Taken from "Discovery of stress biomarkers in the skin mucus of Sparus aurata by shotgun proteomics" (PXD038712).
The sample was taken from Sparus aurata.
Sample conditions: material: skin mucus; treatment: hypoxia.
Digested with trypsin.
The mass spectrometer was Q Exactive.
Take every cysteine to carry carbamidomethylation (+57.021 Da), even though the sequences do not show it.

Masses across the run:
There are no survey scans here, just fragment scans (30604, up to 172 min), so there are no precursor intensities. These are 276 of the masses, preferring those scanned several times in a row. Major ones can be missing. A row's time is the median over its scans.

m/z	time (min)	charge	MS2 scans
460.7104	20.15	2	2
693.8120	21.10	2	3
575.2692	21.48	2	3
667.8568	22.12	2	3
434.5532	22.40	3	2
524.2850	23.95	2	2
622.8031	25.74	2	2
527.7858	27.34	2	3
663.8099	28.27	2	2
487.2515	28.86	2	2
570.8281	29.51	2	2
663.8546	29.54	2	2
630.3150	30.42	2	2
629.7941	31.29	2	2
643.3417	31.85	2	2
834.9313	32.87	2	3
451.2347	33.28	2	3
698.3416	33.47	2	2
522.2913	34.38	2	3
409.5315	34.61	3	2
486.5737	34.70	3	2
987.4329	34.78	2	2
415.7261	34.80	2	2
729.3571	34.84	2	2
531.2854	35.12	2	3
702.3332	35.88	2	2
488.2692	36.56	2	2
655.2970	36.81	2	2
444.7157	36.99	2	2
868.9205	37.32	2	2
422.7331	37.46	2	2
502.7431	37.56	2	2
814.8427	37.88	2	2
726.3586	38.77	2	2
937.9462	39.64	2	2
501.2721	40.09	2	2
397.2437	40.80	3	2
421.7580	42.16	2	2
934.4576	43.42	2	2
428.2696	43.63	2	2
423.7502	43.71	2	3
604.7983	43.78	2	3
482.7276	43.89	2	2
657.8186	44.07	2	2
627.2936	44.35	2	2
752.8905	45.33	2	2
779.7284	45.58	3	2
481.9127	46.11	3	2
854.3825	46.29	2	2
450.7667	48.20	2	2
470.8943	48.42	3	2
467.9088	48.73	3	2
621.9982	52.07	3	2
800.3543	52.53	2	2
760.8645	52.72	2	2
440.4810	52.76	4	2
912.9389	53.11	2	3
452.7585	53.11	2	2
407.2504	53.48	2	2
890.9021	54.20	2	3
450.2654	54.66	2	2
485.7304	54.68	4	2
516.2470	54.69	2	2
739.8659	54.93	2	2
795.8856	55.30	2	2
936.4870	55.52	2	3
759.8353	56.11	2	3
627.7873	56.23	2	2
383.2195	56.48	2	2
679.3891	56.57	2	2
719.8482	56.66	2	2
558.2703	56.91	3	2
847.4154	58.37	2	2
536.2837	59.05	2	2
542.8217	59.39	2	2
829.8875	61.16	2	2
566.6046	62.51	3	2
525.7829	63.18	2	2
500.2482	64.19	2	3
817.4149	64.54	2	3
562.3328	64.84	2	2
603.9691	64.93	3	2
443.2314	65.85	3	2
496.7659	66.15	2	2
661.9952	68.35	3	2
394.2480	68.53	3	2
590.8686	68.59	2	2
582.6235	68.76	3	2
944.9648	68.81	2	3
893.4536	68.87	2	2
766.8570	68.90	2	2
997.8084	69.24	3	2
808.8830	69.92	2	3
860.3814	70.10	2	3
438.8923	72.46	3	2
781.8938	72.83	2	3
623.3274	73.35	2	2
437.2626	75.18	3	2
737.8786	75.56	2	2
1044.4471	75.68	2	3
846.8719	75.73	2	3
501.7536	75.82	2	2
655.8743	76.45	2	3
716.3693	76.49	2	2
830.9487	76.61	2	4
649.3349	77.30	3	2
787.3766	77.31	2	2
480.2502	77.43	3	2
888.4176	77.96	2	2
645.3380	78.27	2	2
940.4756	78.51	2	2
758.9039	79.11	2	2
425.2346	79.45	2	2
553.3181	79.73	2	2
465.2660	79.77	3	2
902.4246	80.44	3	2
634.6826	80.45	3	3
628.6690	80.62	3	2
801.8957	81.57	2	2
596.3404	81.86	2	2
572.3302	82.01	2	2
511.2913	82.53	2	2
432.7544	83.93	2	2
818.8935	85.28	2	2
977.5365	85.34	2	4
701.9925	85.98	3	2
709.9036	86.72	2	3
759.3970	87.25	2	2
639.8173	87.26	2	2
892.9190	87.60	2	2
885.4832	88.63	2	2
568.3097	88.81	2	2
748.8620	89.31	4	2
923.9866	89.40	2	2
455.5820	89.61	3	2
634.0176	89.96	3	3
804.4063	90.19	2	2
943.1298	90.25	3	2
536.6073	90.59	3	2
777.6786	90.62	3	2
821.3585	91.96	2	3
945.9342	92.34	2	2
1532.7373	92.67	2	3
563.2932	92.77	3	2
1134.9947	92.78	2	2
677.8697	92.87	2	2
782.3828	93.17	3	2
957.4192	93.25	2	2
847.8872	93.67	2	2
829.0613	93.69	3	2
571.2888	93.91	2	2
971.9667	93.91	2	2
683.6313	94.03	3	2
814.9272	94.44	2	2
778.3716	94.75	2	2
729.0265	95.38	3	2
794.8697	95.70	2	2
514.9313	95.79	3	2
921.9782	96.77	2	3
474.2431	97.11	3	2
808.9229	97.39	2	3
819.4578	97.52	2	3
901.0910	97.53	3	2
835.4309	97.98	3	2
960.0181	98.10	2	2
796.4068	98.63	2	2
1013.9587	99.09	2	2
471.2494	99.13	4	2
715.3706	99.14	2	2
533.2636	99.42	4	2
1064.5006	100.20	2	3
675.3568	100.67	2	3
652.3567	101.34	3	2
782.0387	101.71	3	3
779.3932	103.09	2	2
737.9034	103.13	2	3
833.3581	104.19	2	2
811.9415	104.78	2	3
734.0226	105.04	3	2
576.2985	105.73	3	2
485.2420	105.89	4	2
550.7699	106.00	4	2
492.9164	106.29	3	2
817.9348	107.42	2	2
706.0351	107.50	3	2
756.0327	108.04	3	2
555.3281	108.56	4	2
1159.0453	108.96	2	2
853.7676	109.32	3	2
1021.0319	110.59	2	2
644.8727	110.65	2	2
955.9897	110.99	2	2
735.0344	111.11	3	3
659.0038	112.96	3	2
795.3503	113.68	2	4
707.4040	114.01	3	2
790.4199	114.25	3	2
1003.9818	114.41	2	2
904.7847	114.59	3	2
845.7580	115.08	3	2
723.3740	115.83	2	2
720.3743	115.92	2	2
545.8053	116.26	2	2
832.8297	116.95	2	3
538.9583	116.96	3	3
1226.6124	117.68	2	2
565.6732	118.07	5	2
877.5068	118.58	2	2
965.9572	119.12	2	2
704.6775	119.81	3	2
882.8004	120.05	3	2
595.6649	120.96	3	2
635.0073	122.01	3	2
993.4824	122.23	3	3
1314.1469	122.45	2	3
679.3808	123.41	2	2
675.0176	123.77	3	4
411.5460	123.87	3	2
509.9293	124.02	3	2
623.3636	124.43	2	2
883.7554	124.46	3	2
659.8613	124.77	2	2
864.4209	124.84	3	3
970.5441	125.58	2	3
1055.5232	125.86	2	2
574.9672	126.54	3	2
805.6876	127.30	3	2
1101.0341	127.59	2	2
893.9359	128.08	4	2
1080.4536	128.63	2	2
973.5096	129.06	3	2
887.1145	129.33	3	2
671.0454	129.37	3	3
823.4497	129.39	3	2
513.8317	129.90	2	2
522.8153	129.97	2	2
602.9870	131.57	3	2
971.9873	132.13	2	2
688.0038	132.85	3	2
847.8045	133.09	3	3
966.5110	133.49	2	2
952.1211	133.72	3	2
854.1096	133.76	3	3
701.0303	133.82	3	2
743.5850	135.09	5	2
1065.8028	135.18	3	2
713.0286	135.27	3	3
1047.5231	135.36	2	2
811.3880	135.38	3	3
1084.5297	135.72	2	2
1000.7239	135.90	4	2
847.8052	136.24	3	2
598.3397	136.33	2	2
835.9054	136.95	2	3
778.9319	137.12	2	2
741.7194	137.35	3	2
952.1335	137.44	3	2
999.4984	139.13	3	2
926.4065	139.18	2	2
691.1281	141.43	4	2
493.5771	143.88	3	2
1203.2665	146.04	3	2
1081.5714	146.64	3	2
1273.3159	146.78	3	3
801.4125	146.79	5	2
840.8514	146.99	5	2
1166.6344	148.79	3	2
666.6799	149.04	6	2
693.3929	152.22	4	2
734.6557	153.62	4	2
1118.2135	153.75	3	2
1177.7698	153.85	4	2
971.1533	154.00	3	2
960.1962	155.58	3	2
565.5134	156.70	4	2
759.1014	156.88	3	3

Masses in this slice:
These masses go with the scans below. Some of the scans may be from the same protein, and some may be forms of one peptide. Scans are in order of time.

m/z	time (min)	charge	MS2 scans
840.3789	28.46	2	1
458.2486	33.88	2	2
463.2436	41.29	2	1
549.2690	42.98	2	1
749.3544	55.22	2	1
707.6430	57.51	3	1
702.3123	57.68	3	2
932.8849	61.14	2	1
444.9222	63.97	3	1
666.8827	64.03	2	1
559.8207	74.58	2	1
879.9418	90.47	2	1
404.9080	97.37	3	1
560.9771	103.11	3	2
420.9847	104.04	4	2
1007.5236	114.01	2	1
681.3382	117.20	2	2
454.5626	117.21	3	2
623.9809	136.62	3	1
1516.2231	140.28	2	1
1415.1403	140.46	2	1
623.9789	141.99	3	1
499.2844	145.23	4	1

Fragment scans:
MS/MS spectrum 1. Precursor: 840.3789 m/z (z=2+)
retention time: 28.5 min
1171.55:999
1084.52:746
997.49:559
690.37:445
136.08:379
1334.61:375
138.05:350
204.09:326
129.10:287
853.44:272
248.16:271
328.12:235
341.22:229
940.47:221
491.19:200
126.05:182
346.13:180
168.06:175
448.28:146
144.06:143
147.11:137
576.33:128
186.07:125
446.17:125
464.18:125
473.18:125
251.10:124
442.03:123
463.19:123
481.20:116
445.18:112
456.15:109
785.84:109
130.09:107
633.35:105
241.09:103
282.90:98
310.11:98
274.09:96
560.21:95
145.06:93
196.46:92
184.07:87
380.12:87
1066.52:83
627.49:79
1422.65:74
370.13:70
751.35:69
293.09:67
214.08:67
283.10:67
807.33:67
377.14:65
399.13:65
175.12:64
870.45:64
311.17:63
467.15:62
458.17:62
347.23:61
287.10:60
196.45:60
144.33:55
Assignments: no ion series assigned
Putative peptide: no peptide assigned

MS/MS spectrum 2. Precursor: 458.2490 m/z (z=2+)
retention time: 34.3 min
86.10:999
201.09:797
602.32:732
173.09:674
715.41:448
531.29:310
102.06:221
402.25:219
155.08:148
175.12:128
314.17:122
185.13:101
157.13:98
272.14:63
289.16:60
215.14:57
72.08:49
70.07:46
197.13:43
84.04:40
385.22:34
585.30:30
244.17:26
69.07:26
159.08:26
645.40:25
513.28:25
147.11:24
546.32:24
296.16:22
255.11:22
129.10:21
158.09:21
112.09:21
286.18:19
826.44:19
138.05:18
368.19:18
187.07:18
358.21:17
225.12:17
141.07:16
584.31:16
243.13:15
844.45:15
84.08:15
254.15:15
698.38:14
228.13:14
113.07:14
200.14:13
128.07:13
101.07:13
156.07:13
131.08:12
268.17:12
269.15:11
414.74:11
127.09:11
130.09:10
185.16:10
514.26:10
Assignments: 175.12 y1 +R, 289.16 y2 +N, 402.25 y3 +L, 531.29 y4 +E, 602.32 y5 +A, 715.41 y6 +I, 358.21 y6 2+, 844.45 y7 +E, 201.09 b2 +AE, 314.17 b3 +I, 158.09 y1-NH3, 272.14 y2-NH3, 385.22 y3-NH3, 513.28 y4-H2O, 584.31 y5-H2O, 585.30 y5-NH3, 698.38 y6-NH3, 826.44 y7-H2O, 296.16 b3-H2O, 173.09 a2, 286.18 a3, 157.13 internal IA-CO, 185.13 internal IA, 200.14 internal LN-CO, 215.14 internal EI-CO, 225.12 internal EI-H2O, 228.13 internal LN, 243.13 internal EI, 84.04 immonium E-H2O, 86.10 immonium L/I, 102.06 immonium E, 112.09 immonium R-NH3
Putative peptide: AEIAELNR
Probability correct: 99%
Alternatives: none found

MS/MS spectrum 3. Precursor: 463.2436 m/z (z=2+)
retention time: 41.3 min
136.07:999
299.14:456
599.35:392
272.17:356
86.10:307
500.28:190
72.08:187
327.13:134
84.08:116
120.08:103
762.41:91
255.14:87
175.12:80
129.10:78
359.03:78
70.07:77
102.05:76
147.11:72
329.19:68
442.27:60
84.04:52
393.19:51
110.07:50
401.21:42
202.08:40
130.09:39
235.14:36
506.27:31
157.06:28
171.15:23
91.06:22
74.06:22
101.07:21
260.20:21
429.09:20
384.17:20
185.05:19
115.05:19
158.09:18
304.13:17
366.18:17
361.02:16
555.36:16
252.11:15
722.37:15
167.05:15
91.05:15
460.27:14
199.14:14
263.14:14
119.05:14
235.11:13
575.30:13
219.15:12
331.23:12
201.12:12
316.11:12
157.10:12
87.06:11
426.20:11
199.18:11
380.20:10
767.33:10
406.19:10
Assignments: 175.12 y1 +R, 272.17 y2 +P, 401.21 y3 +E, 500.28 y4 +V, 599.35 y5 +V, 762.41 y6 +Y, 327.13 b2 +YY, 426.20 b3 +V, 158.09 y1-NH3, 255.14 y2-NH3, 299.14 a2, 171.15 internal VV-CO, 199.14 internal VV, 235.14 internal YV-CO, 263.14 internal YV, 70.07 immonium P, 72.08 immonium V, 84.04 immonium E-H2O, 102.05 immonium E, 136.07 immonium Y
Putative peptide: YYVVEPR
Probability correct: 99%
Alternatives: none found

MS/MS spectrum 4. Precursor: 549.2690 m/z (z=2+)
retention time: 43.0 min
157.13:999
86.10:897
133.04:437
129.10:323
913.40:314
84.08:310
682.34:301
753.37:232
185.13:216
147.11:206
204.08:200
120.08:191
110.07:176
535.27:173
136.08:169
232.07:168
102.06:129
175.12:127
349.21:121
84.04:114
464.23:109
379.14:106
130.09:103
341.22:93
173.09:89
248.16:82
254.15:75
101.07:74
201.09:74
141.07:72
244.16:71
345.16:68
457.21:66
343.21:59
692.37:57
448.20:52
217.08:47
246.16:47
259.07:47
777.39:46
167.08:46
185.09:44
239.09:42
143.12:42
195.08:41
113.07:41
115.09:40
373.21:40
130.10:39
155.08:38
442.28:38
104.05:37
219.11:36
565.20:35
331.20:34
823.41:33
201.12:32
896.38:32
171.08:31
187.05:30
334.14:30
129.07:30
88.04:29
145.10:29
Assignments: 147.11 y1 +K, 248.16 y2 +T, 349.21 y3 +T, 464.23 y4 +D, 535.27 y5 +A, 682.34 y6 +F, 753.37 y7 +A, 913.40 y8 +C, 457.21 y8 2+, 185.13 b2 +AI, 345.16 b3 +C, 129.10 y1-H2O, 130.09 y1-NH3, 331.20 y3-H2O, 896.38 y8-NH3, 448.20 y8-H2O 2+, 157.13 a2, 204.08 internal CA-CO, 217.08 internal DT, 219.11 internal AF, 232.07 internal CA, 334.14 internal FAD, 379.14 internal CAF, 84.08 immonium K-NH3, 86.10 immonium L/I, 88.04 immonium D, 120.08 immonium F, 133.04 immonium C(cam)
Putative peptide: AICAFADTTK
Probability correct: 99%
Alternatives: none found

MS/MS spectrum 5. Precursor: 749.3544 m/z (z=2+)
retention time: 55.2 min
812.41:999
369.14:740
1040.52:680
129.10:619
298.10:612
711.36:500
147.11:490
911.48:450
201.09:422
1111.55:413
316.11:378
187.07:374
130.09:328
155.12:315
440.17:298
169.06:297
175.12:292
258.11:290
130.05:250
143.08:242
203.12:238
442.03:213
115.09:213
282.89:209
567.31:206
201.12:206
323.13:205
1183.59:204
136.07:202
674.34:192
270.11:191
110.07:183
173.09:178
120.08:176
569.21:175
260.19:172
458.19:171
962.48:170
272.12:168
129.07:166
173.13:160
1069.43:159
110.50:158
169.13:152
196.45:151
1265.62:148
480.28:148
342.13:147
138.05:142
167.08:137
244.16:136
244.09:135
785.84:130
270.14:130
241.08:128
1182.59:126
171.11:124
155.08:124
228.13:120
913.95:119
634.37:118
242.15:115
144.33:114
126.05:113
Assignments: 147.11 y1 +K, 260.19 y2 +L, 480.28 y4 +GY, 567.31 y5 +S, 711.36 y7 +GS, 812.41 y8 +T, 911.48 y9 +V, 1040.52 y10 +E, 1111.55 y11 +A, 1182.59 y12 +A, 187.07 b2 +EG, 316.11 b3 +E, 458.19 b5 +AA, 129.10 y1-H2O, 130.09 y1-NH3, 169.06 b2-H2O, 298.10 b3-H2O, 369.14 b4-H2O, 440.17 b5-H2O, 569.21 b6-H2O, 115.09 internal AA-CO, 143.08 internal AA, 173.09 internal EA-CO, 173.13 internal VT-CO, 201.09 internal EA, 201.12 internal VT, 258.11 internal GEA, 272.12 internal EAA, 136.07 immonium Y
Putative peptide: EGEAAEVTGSSGYLK
Probability correct: 99%
Alternatives: none found

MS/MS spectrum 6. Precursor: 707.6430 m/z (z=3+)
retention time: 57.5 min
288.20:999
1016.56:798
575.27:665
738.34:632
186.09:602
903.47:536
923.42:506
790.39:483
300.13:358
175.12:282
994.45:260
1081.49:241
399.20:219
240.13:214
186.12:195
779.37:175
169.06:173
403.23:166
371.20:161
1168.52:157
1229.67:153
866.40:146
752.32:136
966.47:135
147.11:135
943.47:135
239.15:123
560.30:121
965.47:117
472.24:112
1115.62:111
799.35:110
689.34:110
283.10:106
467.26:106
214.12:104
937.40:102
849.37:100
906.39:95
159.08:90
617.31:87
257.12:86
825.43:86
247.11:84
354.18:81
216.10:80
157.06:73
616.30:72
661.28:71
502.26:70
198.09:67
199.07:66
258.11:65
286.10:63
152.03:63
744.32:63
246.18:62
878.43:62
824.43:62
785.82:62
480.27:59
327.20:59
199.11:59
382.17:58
Assignments: 175.12 y1 +R, 288.20 y2 +L, 403.23 y3 +D, 575.27 y5 +GD, 738.34 y6 +Y, 866.40 y7 +Q, 923.42 y8 +G, 994.45 y9 +A, 1081.49 y10 +S, 1168.52 y11 +S, 849.37 y7-NH3, 906.39 y8-NH3, 239.15 b2-H2O, 240.13 b2-NH3, 661.28 b5-NH3, 198.09 internal SAG-H2O, 216.10 internal SAG, 257.12 internal AGQ
Putative peptide: QKYEEM(ox)QSSAGQYGDDLR
Probability correct: 99%
Alternatives: none found
Probably co-isolated: LNEHGVNQEMSVYNTPER [z=3] - 502.26 y4, 616.30 y5, 779.37 y6, 878.43 y7, 965.47 y8

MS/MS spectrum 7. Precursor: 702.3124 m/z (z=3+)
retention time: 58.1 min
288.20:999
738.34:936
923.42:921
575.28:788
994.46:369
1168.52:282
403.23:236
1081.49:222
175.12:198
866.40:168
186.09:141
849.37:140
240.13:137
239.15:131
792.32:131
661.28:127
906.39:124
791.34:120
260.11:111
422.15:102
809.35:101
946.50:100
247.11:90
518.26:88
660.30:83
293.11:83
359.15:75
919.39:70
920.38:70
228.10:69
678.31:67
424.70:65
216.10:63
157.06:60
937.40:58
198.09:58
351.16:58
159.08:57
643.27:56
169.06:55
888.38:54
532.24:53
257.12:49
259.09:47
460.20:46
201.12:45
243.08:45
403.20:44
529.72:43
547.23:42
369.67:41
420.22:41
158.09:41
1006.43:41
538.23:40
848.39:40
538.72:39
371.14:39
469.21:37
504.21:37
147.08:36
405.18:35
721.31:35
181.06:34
Compared with scan 6, the neutral mass is about 15.99 Da lighter. Shared peaks include that scan's y3, y5, y6, y7, y8, y9, y10 and y11.
Assignments: 175.12 y1 +R, 288.20 y2 +L, 403.23 y3 +D, 518.26 y4 +D, 575.28 y5 +G, 738.34 y6 +Y, 369.67 y6 2+, 866.40 y7 +Q, 923.42 y8 +G, 994.46 y9 +A, 1081.49 y10 +S, 1168.52 y11 +S, 420.22 b3 +QKY, 678.31 b5 +EE, 809.35 b6 +M, 405.18 b6 2+, 937.40 b7 +Q, 469.21 b7 2+, 158.09 y1-NH3, 721.31 y6-NH3, 848.39 y7-H2O, 849.37 y7-NH3, 424.70 y7-H2O 2+, 906.39 y8-NH3, 239.15 b2-H2O, 240.13 b2-NH3, 403.20 b3-NH3, 532.24 b4-NH3, 660.30 b5-H2O, 661.28 b5-NH3, 791.34 b6-H2O, 792.32 b6-NH3, 919.39 b7-H2O, 920.38 b7-NH3, 460.20 b7-H2O 2+, 1006.43 b8-H2O, 504.21 b8-NH3 2+, 547.23 b9-H2O 2+, 159.08 internal SA, 186.09 internal GQ, 198.09 internal QS-H2O, 216.10 internal QS, 257.12 internal AGQ, 259.09 internal EE, 260.11 internal MQ, 293.11 internal YE, 422.15 internal YEE
Putative peptide: QKYEEMQSSAGQYGDDLR
Probability correct: 99%
Alternatives: none found

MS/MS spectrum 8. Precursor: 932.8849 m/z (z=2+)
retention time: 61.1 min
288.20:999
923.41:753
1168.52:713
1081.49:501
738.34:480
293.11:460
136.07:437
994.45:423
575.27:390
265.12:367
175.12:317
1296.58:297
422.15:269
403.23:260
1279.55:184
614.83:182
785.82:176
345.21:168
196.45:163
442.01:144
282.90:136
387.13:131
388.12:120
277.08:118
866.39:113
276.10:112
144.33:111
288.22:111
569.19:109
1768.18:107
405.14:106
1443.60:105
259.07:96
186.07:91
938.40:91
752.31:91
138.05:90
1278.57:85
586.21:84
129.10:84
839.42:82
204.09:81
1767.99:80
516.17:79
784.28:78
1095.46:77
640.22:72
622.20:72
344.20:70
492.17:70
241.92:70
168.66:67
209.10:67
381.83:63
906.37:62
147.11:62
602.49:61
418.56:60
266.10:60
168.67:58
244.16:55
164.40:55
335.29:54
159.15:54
Relative to scan 6, this peptide measures about 256.15 Da lighter. Shared peaks include that scan's y3, y5, y6, y7, y8, y9, y10 and y11.
Assignments: 175.12 y1 +R, 288.20 y2 +L, 403.23 y3 +D, 575.27 y5 +GD, 738.34 y6 +Y, 866.39 y7 +Q, 923.41 y8 +G, 994.45 y9 +A, 1081.49 y10 +S, 1168.52 y11 +S, 1296.58 y12 +Q, 1443.60 y13 +M(ox), 293.11 b2 +YE, 422.15 b3 +E, 569.19 b4 +M(ox), 784.28 b6 +QS, 1278.57 y12-H2O, 1279.55 y12-NH3, 265.12 a2, 259.07 internal EM(ox)-H2O, 276.10 internal M(ox)Q, 277.08 internal EM(ox), 387.13 internal EM(ox)Q-H2O, 405.14 internal EM(ox)Q, 492.17 internal EM(ox)QS, 136.07 immonium Y
Putative peptide: YEEM(ox)QSSAGQYGDDLR
Probability correct: 99%
Alternatives: none found

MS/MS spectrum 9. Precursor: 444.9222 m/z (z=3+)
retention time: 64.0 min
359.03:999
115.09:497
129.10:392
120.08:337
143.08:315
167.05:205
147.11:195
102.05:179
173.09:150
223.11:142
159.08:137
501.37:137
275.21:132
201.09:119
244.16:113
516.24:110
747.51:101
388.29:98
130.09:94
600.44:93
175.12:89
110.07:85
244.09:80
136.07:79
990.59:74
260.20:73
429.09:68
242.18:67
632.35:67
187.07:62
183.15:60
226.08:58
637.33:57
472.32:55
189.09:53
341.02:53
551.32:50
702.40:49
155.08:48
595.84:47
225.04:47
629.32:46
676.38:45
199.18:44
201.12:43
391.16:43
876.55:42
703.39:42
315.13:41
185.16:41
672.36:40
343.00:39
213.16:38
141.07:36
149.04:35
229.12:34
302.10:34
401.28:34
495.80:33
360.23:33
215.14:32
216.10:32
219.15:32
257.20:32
Assignments: 147.11 y1 +K, 275.21 y2 +K, 388.29 y3 +L, 501.37 y4 +L, 600.44 y5 +V, 747.51 y6 +F, 876.55 y7 +E, 990.59 y8 +N, 495.80 y8 2+, 595.84 y10 2+ +AE, 143.08 b2 +AA, 129.10 y1-H2O, 130.09 y1-NH3, 257.20 y2-H2O, 551.32 y9-H2O 2+, 115.09 a2, 315.13 internal AEN, 360.23 internal FVL, 391.16 internal NEF, 102.05 immonium E, 120.08 immonium F
Putative peptide: AAAENEFVLLKK
Probability correct: 99%
Alternatives: none found

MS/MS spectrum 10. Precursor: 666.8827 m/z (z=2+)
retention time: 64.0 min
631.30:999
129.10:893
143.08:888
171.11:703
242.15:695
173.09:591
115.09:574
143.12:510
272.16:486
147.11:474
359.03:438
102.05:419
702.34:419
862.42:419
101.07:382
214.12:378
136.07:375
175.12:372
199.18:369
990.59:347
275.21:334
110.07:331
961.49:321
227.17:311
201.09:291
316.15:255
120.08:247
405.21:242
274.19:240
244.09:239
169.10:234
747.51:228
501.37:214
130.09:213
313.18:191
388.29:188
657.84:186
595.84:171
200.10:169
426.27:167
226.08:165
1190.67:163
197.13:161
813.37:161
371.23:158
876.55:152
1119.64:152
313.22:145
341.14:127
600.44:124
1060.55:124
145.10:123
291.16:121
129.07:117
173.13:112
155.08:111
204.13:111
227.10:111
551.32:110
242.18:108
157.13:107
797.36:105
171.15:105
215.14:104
The same neutral mass as scan 9, in a different charge state and at about the same time. The peaks in common include scan 9's y2, y3, y4, y5, y6, y7, y8 and y10 2+.
Assignments: 147.11 y1 +K, 275.21 y2 +K, 388.29 y3 +L, 501.37 y4 +L, 600.44 y5 +V, 747.51 y6 +F, 876.55 y7 +E, 990.59 y8 +N, 1119.64 y9 +E, 1190.67 y10 +A, 595.84 y10 2+, 143.08 b2 +AA, 214.12 b3 +A, 129.10 y1-H2O, 130.09 y1-NH3, 551.32 y9-H2O 2+, 115.09 a2, 102.05 immonium E, 120.08 immonium F
Putative peptide: AAAENEFVLLKK
Probability correct: 99%
Alternatives: none found
Probably co-isolated: ILAQLTGTENEQAPENSGK [z=3] - 204.13 y2, 227.17 b2, 291.16 y3, 405.21 y4, 426.27 b4, 631.30 y6, 702.34 y7

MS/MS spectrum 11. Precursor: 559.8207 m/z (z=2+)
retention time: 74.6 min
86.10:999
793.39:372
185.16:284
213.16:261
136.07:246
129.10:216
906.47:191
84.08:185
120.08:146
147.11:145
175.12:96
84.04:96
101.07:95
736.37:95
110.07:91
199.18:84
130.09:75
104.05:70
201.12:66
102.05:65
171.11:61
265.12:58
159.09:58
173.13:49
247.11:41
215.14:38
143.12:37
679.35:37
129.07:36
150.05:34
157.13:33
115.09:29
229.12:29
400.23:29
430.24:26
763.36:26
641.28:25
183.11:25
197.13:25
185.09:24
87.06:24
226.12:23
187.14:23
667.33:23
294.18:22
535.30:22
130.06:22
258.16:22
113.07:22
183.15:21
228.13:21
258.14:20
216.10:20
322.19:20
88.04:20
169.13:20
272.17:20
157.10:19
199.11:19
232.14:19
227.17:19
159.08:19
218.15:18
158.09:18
Assignments: 175.12 y1 +R, 232.14 y2 +G, 535.30 y5 +GFV, 679.35 y7 +GS, 736.37 y8 +G, 793.39 y9 +G, 906.47 y10 +I, 213.16 b2 +VL, 158.09 y1-NH3, 185.16 a2, 129.10 internal VG-CO, 143.12 internal IG-CO, 157.10 internal VG, 171.11 internal IG, 199.18 internal LI-CO, 227.17 internal LI, 228.13 internal IGG, 86.10 immonium L/I, 120.08 immonium F
Putative peptide: VLIGGGSGFVGR
Probability correct: 99%
Alternatives: none found

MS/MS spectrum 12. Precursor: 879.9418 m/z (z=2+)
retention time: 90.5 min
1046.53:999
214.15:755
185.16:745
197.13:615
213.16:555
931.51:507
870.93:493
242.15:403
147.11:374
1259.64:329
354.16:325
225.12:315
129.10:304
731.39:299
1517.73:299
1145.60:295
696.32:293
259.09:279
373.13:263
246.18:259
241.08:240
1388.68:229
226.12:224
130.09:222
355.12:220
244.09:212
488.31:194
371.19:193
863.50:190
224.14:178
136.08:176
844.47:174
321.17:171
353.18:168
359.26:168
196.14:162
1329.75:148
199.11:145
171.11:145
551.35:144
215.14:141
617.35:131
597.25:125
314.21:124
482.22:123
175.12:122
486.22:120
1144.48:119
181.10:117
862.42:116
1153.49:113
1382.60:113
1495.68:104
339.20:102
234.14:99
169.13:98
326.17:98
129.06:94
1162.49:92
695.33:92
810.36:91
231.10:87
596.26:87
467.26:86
Assignments: 147.11 y1 +K, 246.18 y2 +V, 359.26 y3 +L, 488.31 y4 +E, 617.35 y5 +E, 731.39 y6 +N, 844.47 y7 +L, 931.51 y8 +S, 1046.53 y9 +D, 1145.60 y10 +V, 1259.64 y11 +N, 1388.68 y12 +E, 1517.73 y13 +E, 242.15 b2 +QL, 371.19 b3 +E, 129.10 y1-H2O, 130.09 y1-NH3, 224.14 b2-H2O, 225.12 b2-NH3, 353.18 b3-H2O, 354.16 b3-NH3, 482.22 b4-H2O, 596.26 b5-H2O, 597.25 b5-NH3, 695.33 b6-H2O, 696.32 b6-NH3, 810.36 b7-H2O, 1382.60 b12-H2O, 1495.68 b13-H2O, 214.15 a2, 870.93 prec-H2O 2+, 185.16 internal LV-CO, 213.16 internal LV, 231.10 internal EE-CO, 241.08 internal EE-H2O, 244.09 internal EN, 259.09 internal EE, 355.12 internal EEN-H2O, 373.13 internal EEN, 486.22 internal LEEN
Putative peptide: QLEENVDSLNEELVK
Probability correct: 99%
Alternatives: none found

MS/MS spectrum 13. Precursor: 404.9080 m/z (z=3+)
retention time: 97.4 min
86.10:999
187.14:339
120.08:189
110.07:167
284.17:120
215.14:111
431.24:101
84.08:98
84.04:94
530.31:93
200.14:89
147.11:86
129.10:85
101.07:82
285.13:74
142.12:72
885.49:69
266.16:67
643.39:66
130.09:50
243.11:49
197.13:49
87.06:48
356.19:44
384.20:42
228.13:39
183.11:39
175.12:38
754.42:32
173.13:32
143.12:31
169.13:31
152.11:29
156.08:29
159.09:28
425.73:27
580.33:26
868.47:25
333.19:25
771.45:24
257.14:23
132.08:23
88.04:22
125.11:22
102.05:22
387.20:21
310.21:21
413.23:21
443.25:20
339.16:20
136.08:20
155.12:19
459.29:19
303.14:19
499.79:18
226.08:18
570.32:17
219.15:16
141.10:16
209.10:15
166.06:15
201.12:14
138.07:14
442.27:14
Assignments: 147.11 y1 +K, 284.17 y2 +H, 431.24 y3 +F, 530.31 y4 +V, 643.39 y5 +L, 771.45 y6 +Q, 885.49 y7 +N, 443.25 y7 2+, 499.79 y8 2+ +L, 215.14 b2 +LT, 442.27 b4 +LN, 570.32 b5 +Q, 129.10 y1-H2O, 130.09 y1-NH3, 266.16 y2-H2O, 413.23 y3-H2O, 754.42 y6-NH3, 868.47 y7-NH3, 197.13 b2-H2O, 310.21 b3-H2O, 187.14 a2, 200.14 internal LN-CO, 228.13 internal LN, 243.11 internal NQ, 257.14 internal FH-CO, 285.13 internal FH, 356.19 internal LNQ, 384.20 internal VFH, 84.04 immonium Q-NH3, 84.08 immonium K-NH3, 86.10 immonium L/I, 87.06 immonium N, 101.07 immonium Q, 110.07 immonium H, 120.08 immonium F
Putative peptide: LTLNQLVFHK
Probability correct: 99%
Alternatives: none found

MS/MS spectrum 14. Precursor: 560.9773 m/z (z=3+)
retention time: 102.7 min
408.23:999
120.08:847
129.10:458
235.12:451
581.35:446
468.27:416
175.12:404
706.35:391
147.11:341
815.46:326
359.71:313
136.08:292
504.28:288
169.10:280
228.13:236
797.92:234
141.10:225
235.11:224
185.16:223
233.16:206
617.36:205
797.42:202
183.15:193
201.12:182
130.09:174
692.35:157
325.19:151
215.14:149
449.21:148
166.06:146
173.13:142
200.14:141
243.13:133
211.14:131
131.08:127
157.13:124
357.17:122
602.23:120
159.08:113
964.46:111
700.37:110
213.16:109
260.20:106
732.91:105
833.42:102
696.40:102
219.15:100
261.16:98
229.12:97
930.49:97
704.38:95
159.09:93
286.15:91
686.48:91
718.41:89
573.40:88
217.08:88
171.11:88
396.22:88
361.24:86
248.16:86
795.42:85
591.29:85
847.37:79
Assignments: 175.12 y1 +R, 468.27 y4 +HGV, 581.35 y5 +I, 718.41 y6 +H, 359.71 y6 2+, 815.46 y7 +P, 408.23 y7 2+, 930.49 y8 +D, 700.37 y12 2+, 169.10 b2 +AP, 396.22 b4 +LN, 141.10 a2, 325.19 internal PLN, 357.17 internal NLE
Putative peptide: APLNLEIDPHIHGVR
Probability correct: 99%
Alternatives: none found

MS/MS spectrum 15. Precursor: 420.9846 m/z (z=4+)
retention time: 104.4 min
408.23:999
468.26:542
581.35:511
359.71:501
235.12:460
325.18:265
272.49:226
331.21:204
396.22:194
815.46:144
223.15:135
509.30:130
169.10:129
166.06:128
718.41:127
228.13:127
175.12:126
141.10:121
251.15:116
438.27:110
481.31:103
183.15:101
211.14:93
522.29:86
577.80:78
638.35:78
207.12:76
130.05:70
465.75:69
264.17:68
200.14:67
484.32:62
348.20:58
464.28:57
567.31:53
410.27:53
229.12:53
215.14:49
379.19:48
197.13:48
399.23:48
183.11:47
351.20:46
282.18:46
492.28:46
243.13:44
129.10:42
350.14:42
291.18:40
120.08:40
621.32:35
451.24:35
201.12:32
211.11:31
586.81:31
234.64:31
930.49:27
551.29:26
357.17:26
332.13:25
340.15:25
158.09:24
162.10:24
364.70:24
The same neutral mass as scan 14, in a different charge state, but 2 min later. Shared peaks include that scan's y1, y4, y5, y6, y6 2+, y7, y7 2+ and y8.
Assignments: 175.12 y1 +R, 331.21 y3 +GV, 468.26 y4 +H, 234.64 y4 2+, 581.35 y5 +I, 291.18 y5 2+, 718.41 y6 +H, 359.71 y6 2+, 815.46 y7 +P, 408.23 y7 2+, 272.49 y7 3+, 930.49 y8 +D, 465.75 y8 2+, 522.29 y9 2+ +I, 586.81 y10 2+ +E, 169.10 b2 +AP, 282.18 b3 +L, 396.22 b4 +N, 509.30 b5 +L, 638.35 b6 +E, 158.09 y1-NH3, 451.24 y4-NH3, 577.80 y10-H2O 2+, 264.17 b3-H2O, 379.19 b4-NH3, 492.28 b5-NH3, 621.32 b6-NH3, 141.10 a2, 481.31 a5, 183.15 internal PL-CO, 200.14 internal LN-CO, 201.12 internal ID-CO, 207.12 internal PH-CO, 211.14 internal PL, 215.14 internal LE-CO, 223.15 internal HI-CO, 228.13 internal LN, 229.12 internal ID, 235.12 internal PH, 243.13 internal LE, 251.15 internal HI, 325.18 internal PLN, 348.20 internal PHI, 350.14 internal DPH, 357.17 internal NLE, 438.27 internal PLNL, 567.31 internal PLNLE
Putative peptide: APLNLEIDPHIHGVR
Probability correct: 99%
Alternatives: none found

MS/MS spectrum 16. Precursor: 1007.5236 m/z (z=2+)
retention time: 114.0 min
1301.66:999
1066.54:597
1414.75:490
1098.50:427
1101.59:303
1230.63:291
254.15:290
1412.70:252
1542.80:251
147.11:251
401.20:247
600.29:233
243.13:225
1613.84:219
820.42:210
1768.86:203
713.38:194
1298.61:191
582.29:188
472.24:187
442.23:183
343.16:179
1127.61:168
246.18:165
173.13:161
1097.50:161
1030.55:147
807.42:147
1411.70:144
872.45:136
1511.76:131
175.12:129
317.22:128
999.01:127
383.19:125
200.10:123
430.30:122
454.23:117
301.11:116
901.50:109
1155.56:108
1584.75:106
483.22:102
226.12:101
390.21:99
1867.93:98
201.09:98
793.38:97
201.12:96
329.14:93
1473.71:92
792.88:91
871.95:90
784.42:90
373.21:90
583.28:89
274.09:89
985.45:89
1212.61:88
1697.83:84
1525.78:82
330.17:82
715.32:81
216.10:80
Assignments: 147.11 y1 +K, 246.18 y2 +V, 317.22 y3 +A, 430.30 y4 +L, 901.50 y8, 1030.55 y9 +E, 1101.59 y10 +A, 1230.63 y11 +E, 1301.66 y12 +A, 1414.75 y13 +I, 1542.80 y14 +Q, 1613.84 y15 +A, 807.42 y15 2+, 871.95 y16 2+ +E, 401.20 b4, 472.24 b5 +A, 600.29 b6 +Q, 713.38 b7 +I, 784.42 b8 +A, 1584.75 b15, 792.88 b15 2+, 1697.83 b16 +L, 1768.86 b17 +A, 1867.93 b18 +V, 1212.61 y11-H2O, 1525.78 y14-NH3, 254.15 b3-H2O, 383.19 b4-H2O, 454.23 b5-H2O, 582.29 b6-H2O, 373.21 a4, 999.01 prec-NH3 2+, 173.13 internal SL-CO, 200.10 internal AQ, 201.09 internal EA, 201.12 internal SL, 243.13 internal LE, 329.14 internal EAQ, 330.17 internal SLE, 442.23 internal LEAQ, 793.38 b15 2+ isotope, 872.45 y16 2+ isotope
Putative peptide: ASLEAQIAEAEERGELAVK
Probability correct: 99%
Alternatives: none found

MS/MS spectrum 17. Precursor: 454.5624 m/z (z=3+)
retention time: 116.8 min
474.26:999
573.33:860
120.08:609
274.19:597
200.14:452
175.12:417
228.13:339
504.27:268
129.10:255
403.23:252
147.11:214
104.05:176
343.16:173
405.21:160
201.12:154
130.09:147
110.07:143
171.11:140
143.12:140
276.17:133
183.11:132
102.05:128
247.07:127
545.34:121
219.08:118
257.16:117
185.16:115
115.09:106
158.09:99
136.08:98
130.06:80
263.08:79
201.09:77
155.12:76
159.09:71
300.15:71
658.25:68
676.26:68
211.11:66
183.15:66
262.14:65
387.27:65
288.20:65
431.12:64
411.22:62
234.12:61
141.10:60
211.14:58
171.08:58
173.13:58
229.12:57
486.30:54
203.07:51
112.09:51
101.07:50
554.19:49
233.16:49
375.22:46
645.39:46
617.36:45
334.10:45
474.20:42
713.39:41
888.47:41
Assignments: 175.12 y1 +R, 274.19 y2 +V, 403.23 y3 +E, 474.26 y4 +A, 573.33 y5 +V, 888.47 y8 +DSI, 228.13 b2 +NL, 343.16 b3 +D, 474.20 b4 +M, 676.26 b6 +DS, 158.09 y1-NH3, 257.16 y2-NH3, 211.11 b2-NH3, 658.25 b6-H2O, 200.14 a2, 143.12 internal VA-CO, 171.11 internal VA, 173.13 internal SI-CO, 183.11 internal SI-H2O, 201.09 internal AE, 201.12 internal SI, 203.07 internal DS, 219.08 internal DM-CO, 229.12 internal LD, 247.07 internal DM, 300.15 internal VAE, 334.10 internal MDS, 102.05 immonium E, 104.05 immonium M, 112.09 immonium R-NH3
Putative peptide: NLDMDSIVAEVR
Probability correct: 98%
Alternatives: none found

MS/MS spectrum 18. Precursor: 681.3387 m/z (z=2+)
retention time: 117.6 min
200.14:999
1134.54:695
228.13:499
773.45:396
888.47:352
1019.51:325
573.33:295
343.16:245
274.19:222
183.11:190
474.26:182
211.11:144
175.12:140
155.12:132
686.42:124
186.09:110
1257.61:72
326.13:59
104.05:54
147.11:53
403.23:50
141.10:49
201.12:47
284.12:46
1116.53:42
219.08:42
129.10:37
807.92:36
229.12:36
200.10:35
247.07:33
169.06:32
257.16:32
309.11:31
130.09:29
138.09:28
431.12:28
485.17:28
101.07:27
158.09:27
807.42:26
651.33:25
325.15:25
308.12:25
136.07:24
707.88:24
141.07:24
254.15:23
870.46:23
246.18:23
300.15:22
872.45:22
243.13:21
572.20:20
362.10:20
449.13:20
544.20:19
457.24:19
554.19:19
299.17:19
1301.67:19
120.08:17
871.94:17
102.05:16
Same neutral mass as scan 17, at another charge. Shared peaks include scan 17's b2, b3, y1, y2, y3, y4, y5 and y8.
Assignments: 175.12 y1 +R, 274.19 y2 +V, 403.23 y3 +E, 474.26 y4 +A, 573.33 y5 +V, 686.42 y6 +I, 773.45 y7 +S, 888.47 y8 +D, 1019.51 y9 +M, 1134.54 y10 +D, 228.13 b2 +NL, 343.16 b3 +D, 158.09 y1-NH3, 257.16 y2-NH3, 457.24 y4-NH3, 870.46 y8-H2O, 1116.53 y10-H2O, 211.11 b2-NH3, 325.15 b3-H2O, 326.13 b3-NH3, 572.20 b5-NH3, 200.14 a2, 183.11 internal SI-H2O, 201.12 internal SI, 219.08 internal DM-CO, 229.12 internal LD, 247.07 internal DM, 300.15 internal VAE, 362.10 internal DMD, 449.13 internal DMDS, 102.05 immonium E, 104.05 immonium M
Putative peptide: NLDMDSIVAEVR
Probability correct: 99%
Alternatives: none found

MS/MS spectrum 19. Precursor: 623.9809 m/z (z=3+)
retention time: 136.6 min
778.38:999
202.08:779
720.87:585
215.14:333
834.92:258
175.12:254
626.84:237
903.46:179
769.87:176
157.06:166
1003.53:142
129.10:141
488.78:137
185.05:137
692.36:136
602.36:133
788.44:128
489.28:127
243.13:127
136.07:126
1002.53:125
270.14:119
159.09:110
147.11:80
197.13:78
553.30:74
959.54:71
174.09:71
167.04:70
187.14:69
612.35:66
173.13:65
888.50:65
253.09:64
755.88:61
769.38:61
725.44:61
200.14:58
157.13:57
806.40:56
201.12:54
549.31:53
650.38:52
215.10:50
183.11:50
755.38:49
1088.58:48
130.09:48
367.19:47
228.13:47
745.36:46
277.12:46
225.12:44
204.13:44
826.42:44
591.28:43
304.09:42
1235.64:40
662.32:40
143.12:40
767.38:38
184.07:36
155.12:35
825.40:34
Assignments: 175.12 y1 +R, 488.78 y8 2+, 553.30 y9 2+ +E, 626.84 y10 2+ +F, 692.36 y11 2+ +M, 720.87 y12 2+ +G, 778.38 y13 2+ +D, 834.92 y14 2+ +I, 202.08 b2 +SN, 612.35 y5-NH3, 725.44 y6-NH3, 888.50 y7-NH3, 959.54 y8-NH3, 1088.58 y9-NH3, 1235.64 y10-NH3, 769.38 y13-H2O 2+, 769.87 y13-NH3 2+, 826.42 y14-NH3 2+, 184.07 b2-H2O, 185.05 b2-NH3, 174.09 a2, 200.14 internal NI-CO, 228.13 internal NI, 277.12 internal FE, 304.09 internal DGM, 136.07 immonium Y
Putative peptide: SNIDGMFEAYIANLRR
Probability correct: 99%
Alternatives: none found
Probably co-isolated: DHPAVAATLNNLAVLYGK [z=3] - 147.11 y1, 204.13 y2, 253.09 b2, 367.19 y3, 591.28 b6, 650.38 y6, 662.32 b7

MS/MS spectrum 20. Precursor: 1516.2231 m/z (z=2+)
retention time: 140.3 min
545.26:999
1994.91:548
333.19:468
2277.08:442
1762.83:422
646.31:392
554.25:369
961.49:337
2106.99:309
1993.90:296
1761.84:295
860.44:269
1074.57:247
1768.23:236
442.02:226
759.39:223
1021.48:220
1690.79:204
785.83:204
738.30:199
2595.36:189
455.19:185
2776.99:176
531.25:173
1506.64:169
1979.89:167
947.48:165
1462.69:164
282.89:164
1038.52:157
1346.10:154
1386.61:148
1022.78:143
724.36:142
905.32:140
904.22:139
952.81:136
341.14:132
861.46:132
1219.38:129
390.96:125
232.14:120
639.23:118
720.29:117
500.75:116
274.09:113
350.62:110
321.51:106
Assignments: 232.14 y2 +GR, 333.19 y3 +T, 545.26 y5 +PD, 646.31 y6 +T, 759.39 y7 +L, 860.44 y8 +T, 961.49 y9 +T, 1074.57 y10 +L, 1462.69 y13 +CEV, 1690.79 y15 +NN, 1761.84 y16 +A, 1993.90 y18 +TM, 2106.99 y19 +I, 2277.08 y21 +GL, 1038.52 b10, 639.23 b6-NH3, 738.30 b7-NH3, 1021.48 b10-NH3, 341.14 internal NPE, 455.19 internal NPEN, 554.25 internal PENNV, 1994.91 y18 isotope
Putative peptide: SNPENNVGLITMANNCEVLTTLTPDTGR
Probability correct: 99%
Alternatives: none found

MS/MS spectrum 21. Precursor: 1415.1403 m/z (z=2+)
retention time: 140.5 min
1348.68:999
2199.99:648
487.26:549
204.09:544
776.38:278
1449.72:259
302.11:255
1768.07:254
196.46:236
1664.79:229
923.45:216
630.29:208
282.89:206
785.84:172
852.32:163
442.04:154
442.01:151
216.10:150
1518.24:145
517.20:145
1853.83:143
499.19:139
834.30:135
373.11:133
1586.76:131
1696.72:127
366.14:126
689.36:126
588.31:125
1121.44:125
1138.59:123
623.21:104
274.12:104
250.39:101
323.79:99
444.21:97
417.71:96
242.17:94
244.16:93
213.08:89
Assignments: 487.26 y5, 588.31 y6 +T, 689.36 y7 +T, 776.38 y8 +S, 923.45 y9 +F, 1348.68 y14, 1449.72 y15 +T, 1664.79 y17 +SQ, 2199.99 y21, 302.11 b2 +DW, 517.20 b4 +SQ, 630.29 b5 +L, 499.19 b4-H2O, 274.12 a2, 213.08 internal PD, 216.10 internal SQ, 373.11 internal PDC, 623.21 internal PDCYS
Putative peptide: DWSQLPDCYSQTPGGTLFSTTPGGTR
Probability correct: 90%
Alternatives: none found

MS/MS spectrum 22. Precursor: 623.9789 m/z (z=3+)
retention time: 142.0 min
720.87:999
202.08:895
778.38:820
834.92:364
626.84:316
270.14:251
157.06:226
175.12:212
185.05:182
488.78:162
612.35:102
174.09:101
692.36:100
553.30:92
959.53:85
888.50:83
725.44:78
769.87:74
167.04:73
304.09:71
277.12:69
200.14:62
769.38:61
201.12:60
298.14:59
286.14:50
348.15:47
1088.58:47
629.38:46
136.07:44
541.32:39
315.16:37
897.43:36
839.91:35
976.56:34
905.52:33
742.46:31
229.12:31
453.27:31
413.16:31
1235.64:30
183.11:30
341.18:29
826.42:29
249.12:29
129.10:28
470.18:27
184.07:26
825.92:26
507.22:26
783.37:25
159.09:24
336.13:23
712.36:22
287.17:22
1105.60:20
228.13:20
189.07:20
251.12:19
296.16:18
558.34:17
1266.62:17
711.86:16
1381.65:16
The same precursor as scan 19, but 5 min later. Recurring here: scan 19's y1, y8 2+, y9 2+, y10 2+, y11 2+, y12 2+, y13 2+ and y14 2+.
Assignments: 175.12 y1 +R, 558.34 y4 +NLR, 629.38 y5 +A, 742.46 y6 +I, 905.52 y7 +Y, 453.27 y7 2+, 976.56 y8 +A, 488.78 y8 2+, 1105.60 y9 +E, 553.30 y9 2+, 626.84 y10 2+ +F, 692.36 y11 2+ +M, 720.87 y12 2+ +G, 778.38 y13 2+ +D, 834.92 y14 2+ +I, 202.08 b2 +SN, 315.16 b3 +I, 541.32 y4-NH3, 612.35 y5-NH3, 725.44 y6-NH3, 888.50 y7-NH3, 959.53 y8-NH3, 1088.58 y9-NH3, 1235.64 y10-NH3, 711.86 y12-H2O 2+, 712.36 y12-NH3 2+, 769.38 y13-H2O 2+, 769.87 y13-NH3 2+, 825.92 y14-H2O 2+, 184.07 b2-H2O, 185.05 b2-NH3, 298.14 b3-NH3, 413.16 b4-NH3, 470.18 b5-NH3, 174.09 a2, 287.17 a3, 189.07 internal GM, 200.14 internal NI-CO, 201.12 internal ID-CO, 228.13 internal NI, 229.12 internal ID, 249.12 internal FE-CO, 277.12 internal FE, 286.14 internal IDG, 304.09 internal DGM, 336.13 internal GMF, 348.15 internal FEA, 136.07 immonium Y, 826.42 y14-H2O 2+ isotope
Putative peptide: SNIDGMFEAYIANLRR
Probability correct: 99%
Alternatives: none found

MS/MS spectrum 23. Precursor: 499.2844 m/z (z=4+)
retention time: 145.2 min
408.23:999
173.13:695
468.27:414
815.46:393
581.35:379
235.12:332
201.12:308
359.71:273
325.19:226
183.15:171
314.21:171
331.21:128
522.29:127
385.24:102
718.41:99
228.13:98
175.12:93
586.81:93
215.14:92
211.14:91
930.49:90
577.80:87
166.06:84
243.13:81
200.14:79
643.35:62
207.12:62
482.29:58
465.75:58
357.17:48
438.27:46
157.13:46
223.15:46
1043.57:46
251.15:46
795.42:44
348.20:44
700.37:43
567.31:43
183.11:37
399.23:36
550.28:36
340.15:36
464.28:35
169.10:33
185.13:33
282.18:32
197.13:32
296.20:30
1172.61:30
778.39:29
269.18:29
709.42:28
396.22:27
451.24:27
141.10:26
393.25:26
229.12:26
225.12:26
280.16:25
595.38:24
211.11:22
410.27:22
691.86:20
Compared with scan 14, the neutral mass is about 313.20 Da heavier. Shared peaks include scan 14's y4, y5, y6, y6 2+, y7, y7 2+, y8 and y12 2+. Moved by the same mass: scan 14's b2 to 482.29 (b5 here), b4 to 709.42 (b7 here).
Assignments: 175.12 y1 +R, 331.21 y3 +GV, 468.27 y4 +H, 581.35 y5 +I, 718.41 y6 +H, 359.71 y6 2+, 815.46 y7 +P, 408.23 y7 2+, 930.49 y8 +D, 465.75 y8 2+, 1043.57 y9 +I, 522.29 y9 2+, 1172.61 y10 +E, 586.81 y10 2+, 643.35 y11 2+ +L, 700.37 y12 2+ +N, 201.12 b2 +SL, 314.21 b3 +L, 385.24 b4 +A, 482.29 b5 +P, 595.38 b6 +L, 709.42 b7 +N, 451.24 y4-NH3, 577.80 y10-H2O 2+, 691.86 y12-NH3 2+, 183.11 b2-H2O, 296.20 b3-H2O, 464.28 b5-H2O, 173.13 a2, 141.10 internal AP-CO, 157.13 internal LA-CO, 169.10 internal AP, 183.15 internal PL-CO, 185.13 internal LA, 200.14 internal LN-CO, 207.12 internal PH-CO, 211.14 internal PL, 215.14 internal LE-CO, 223.15 internal HI-CO, 225.12 internal LE-H2O, 228.13 internal LN, 229.12 internal ID, 235.12 internal PH, 243.13 internal LE, 251.15 internal HI, 282.18 internal LAP, 325.19 internal PLN, 348.20 internal PHI, 357.17 internal NLE, 396.22 internal APLN, 438.27 internal PLNL, 567.31 internal PLNLE
Putative peptide: SLLAPLNLEIDPHIHGVR
Probability correct: 99%
Alternatives: none found

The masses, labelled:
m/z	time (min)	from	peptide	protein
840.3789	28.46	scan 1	unknown	-
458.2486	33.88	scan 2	AEIAELNR	Keratin 4 (A0A671XAX9) (or a close relative)
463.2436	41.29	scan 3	YYVVEPR	Galactose-specific lectin nattectin-like (A0A671U3W7)
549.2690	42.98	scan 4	AICAFADTTK	Si:dkey-87o1.2 (A0A671X3P8)
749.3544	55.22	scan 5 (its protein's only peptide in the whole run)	EGEAAEVTGSSGYLK	TOMM70 (rests on one peptide)
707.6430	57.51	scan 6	QKYEEM(ox)QSSAGQYGDDLR	Keratin 4 (A0A671XAX9) (or a close relative)
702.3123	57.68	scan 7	QKYEEMQSSAGQYGDDLR	Keratin 4 (A0A671XAX9) (or a close relative)
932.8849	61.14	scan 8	YEEM(ox)QSSAGQYGDDLR	Keratin 4 (A0A671XAX9) (or a close relative)
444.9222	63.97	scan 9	AAAENEFVLLKK	Keratin 4 (A0A671XAX9) (or a close relative)
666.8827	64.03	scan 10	AAAENEFVLLKK	Keratin 4 (A0A671XAX9) (or a close relative)
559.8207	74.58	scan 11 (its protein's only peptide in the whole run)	VLIGGGSGFVGR	SDR39U1 (rests on one peptide)
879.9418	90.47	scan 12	QLEENVDSLNEELVK	KIF5B
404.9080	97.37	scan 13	LTLNQLVFHK	PRKCD
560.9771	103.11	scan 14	APLNLEIDPHIHGVR	Keratin 4 (A0A671XAX9) (or a close relative)
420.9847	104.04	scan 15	APLNLEIDPHIHGVR	Keratin 4 (A0A671XAX9) (or a close relative)
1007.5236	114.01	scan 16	ASLEAQIAEAEERGELAVK	Keratin 4 (A0A671XAX9) (or a close relative)
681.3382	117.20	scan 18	NLDMDSIVAEVR	Keratin 4 (A0A671XAX9) (or a close relative)
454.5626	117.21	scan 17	NLDMDSIVAEVR	Keratin 4 (A0A671XAX9) (or a close relative)
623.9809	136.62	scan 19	SNIDGMFEAYIANLRR	Keratin 4 (A0A671XAX9) (or a close relative)
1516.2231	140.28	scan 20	SNPENNVGLITMANNCEVLTTLTPDTGR	PSMD4
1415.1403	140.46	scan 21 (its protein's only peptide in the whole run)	DWSQLPDCYSQTPGGTLFSTTPGGTR	EIF4EBP3 (rests on one peptide)
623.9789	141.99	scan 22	SNIDGMFEAYIANLRR	Keratin 4 (A0A671XAX9) (or a close relative)
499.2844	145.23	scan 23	SLLAPLNLEIDPHIHGVR	Keratin 4 (A0A671XAX9) (or a close relative)

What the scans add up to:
- Scans 2, 6, 7, 8, 9, 10, 14, 15, 16, 17, 18, 19, 22 and 23: 9 peptides of Keratin 4 (LOC115583917, A0A671XAX9). These scans cover residues 92-109, 155-170, 208-219, 274-285, 305-322, 326-333 and 350-368 of its 484 residues.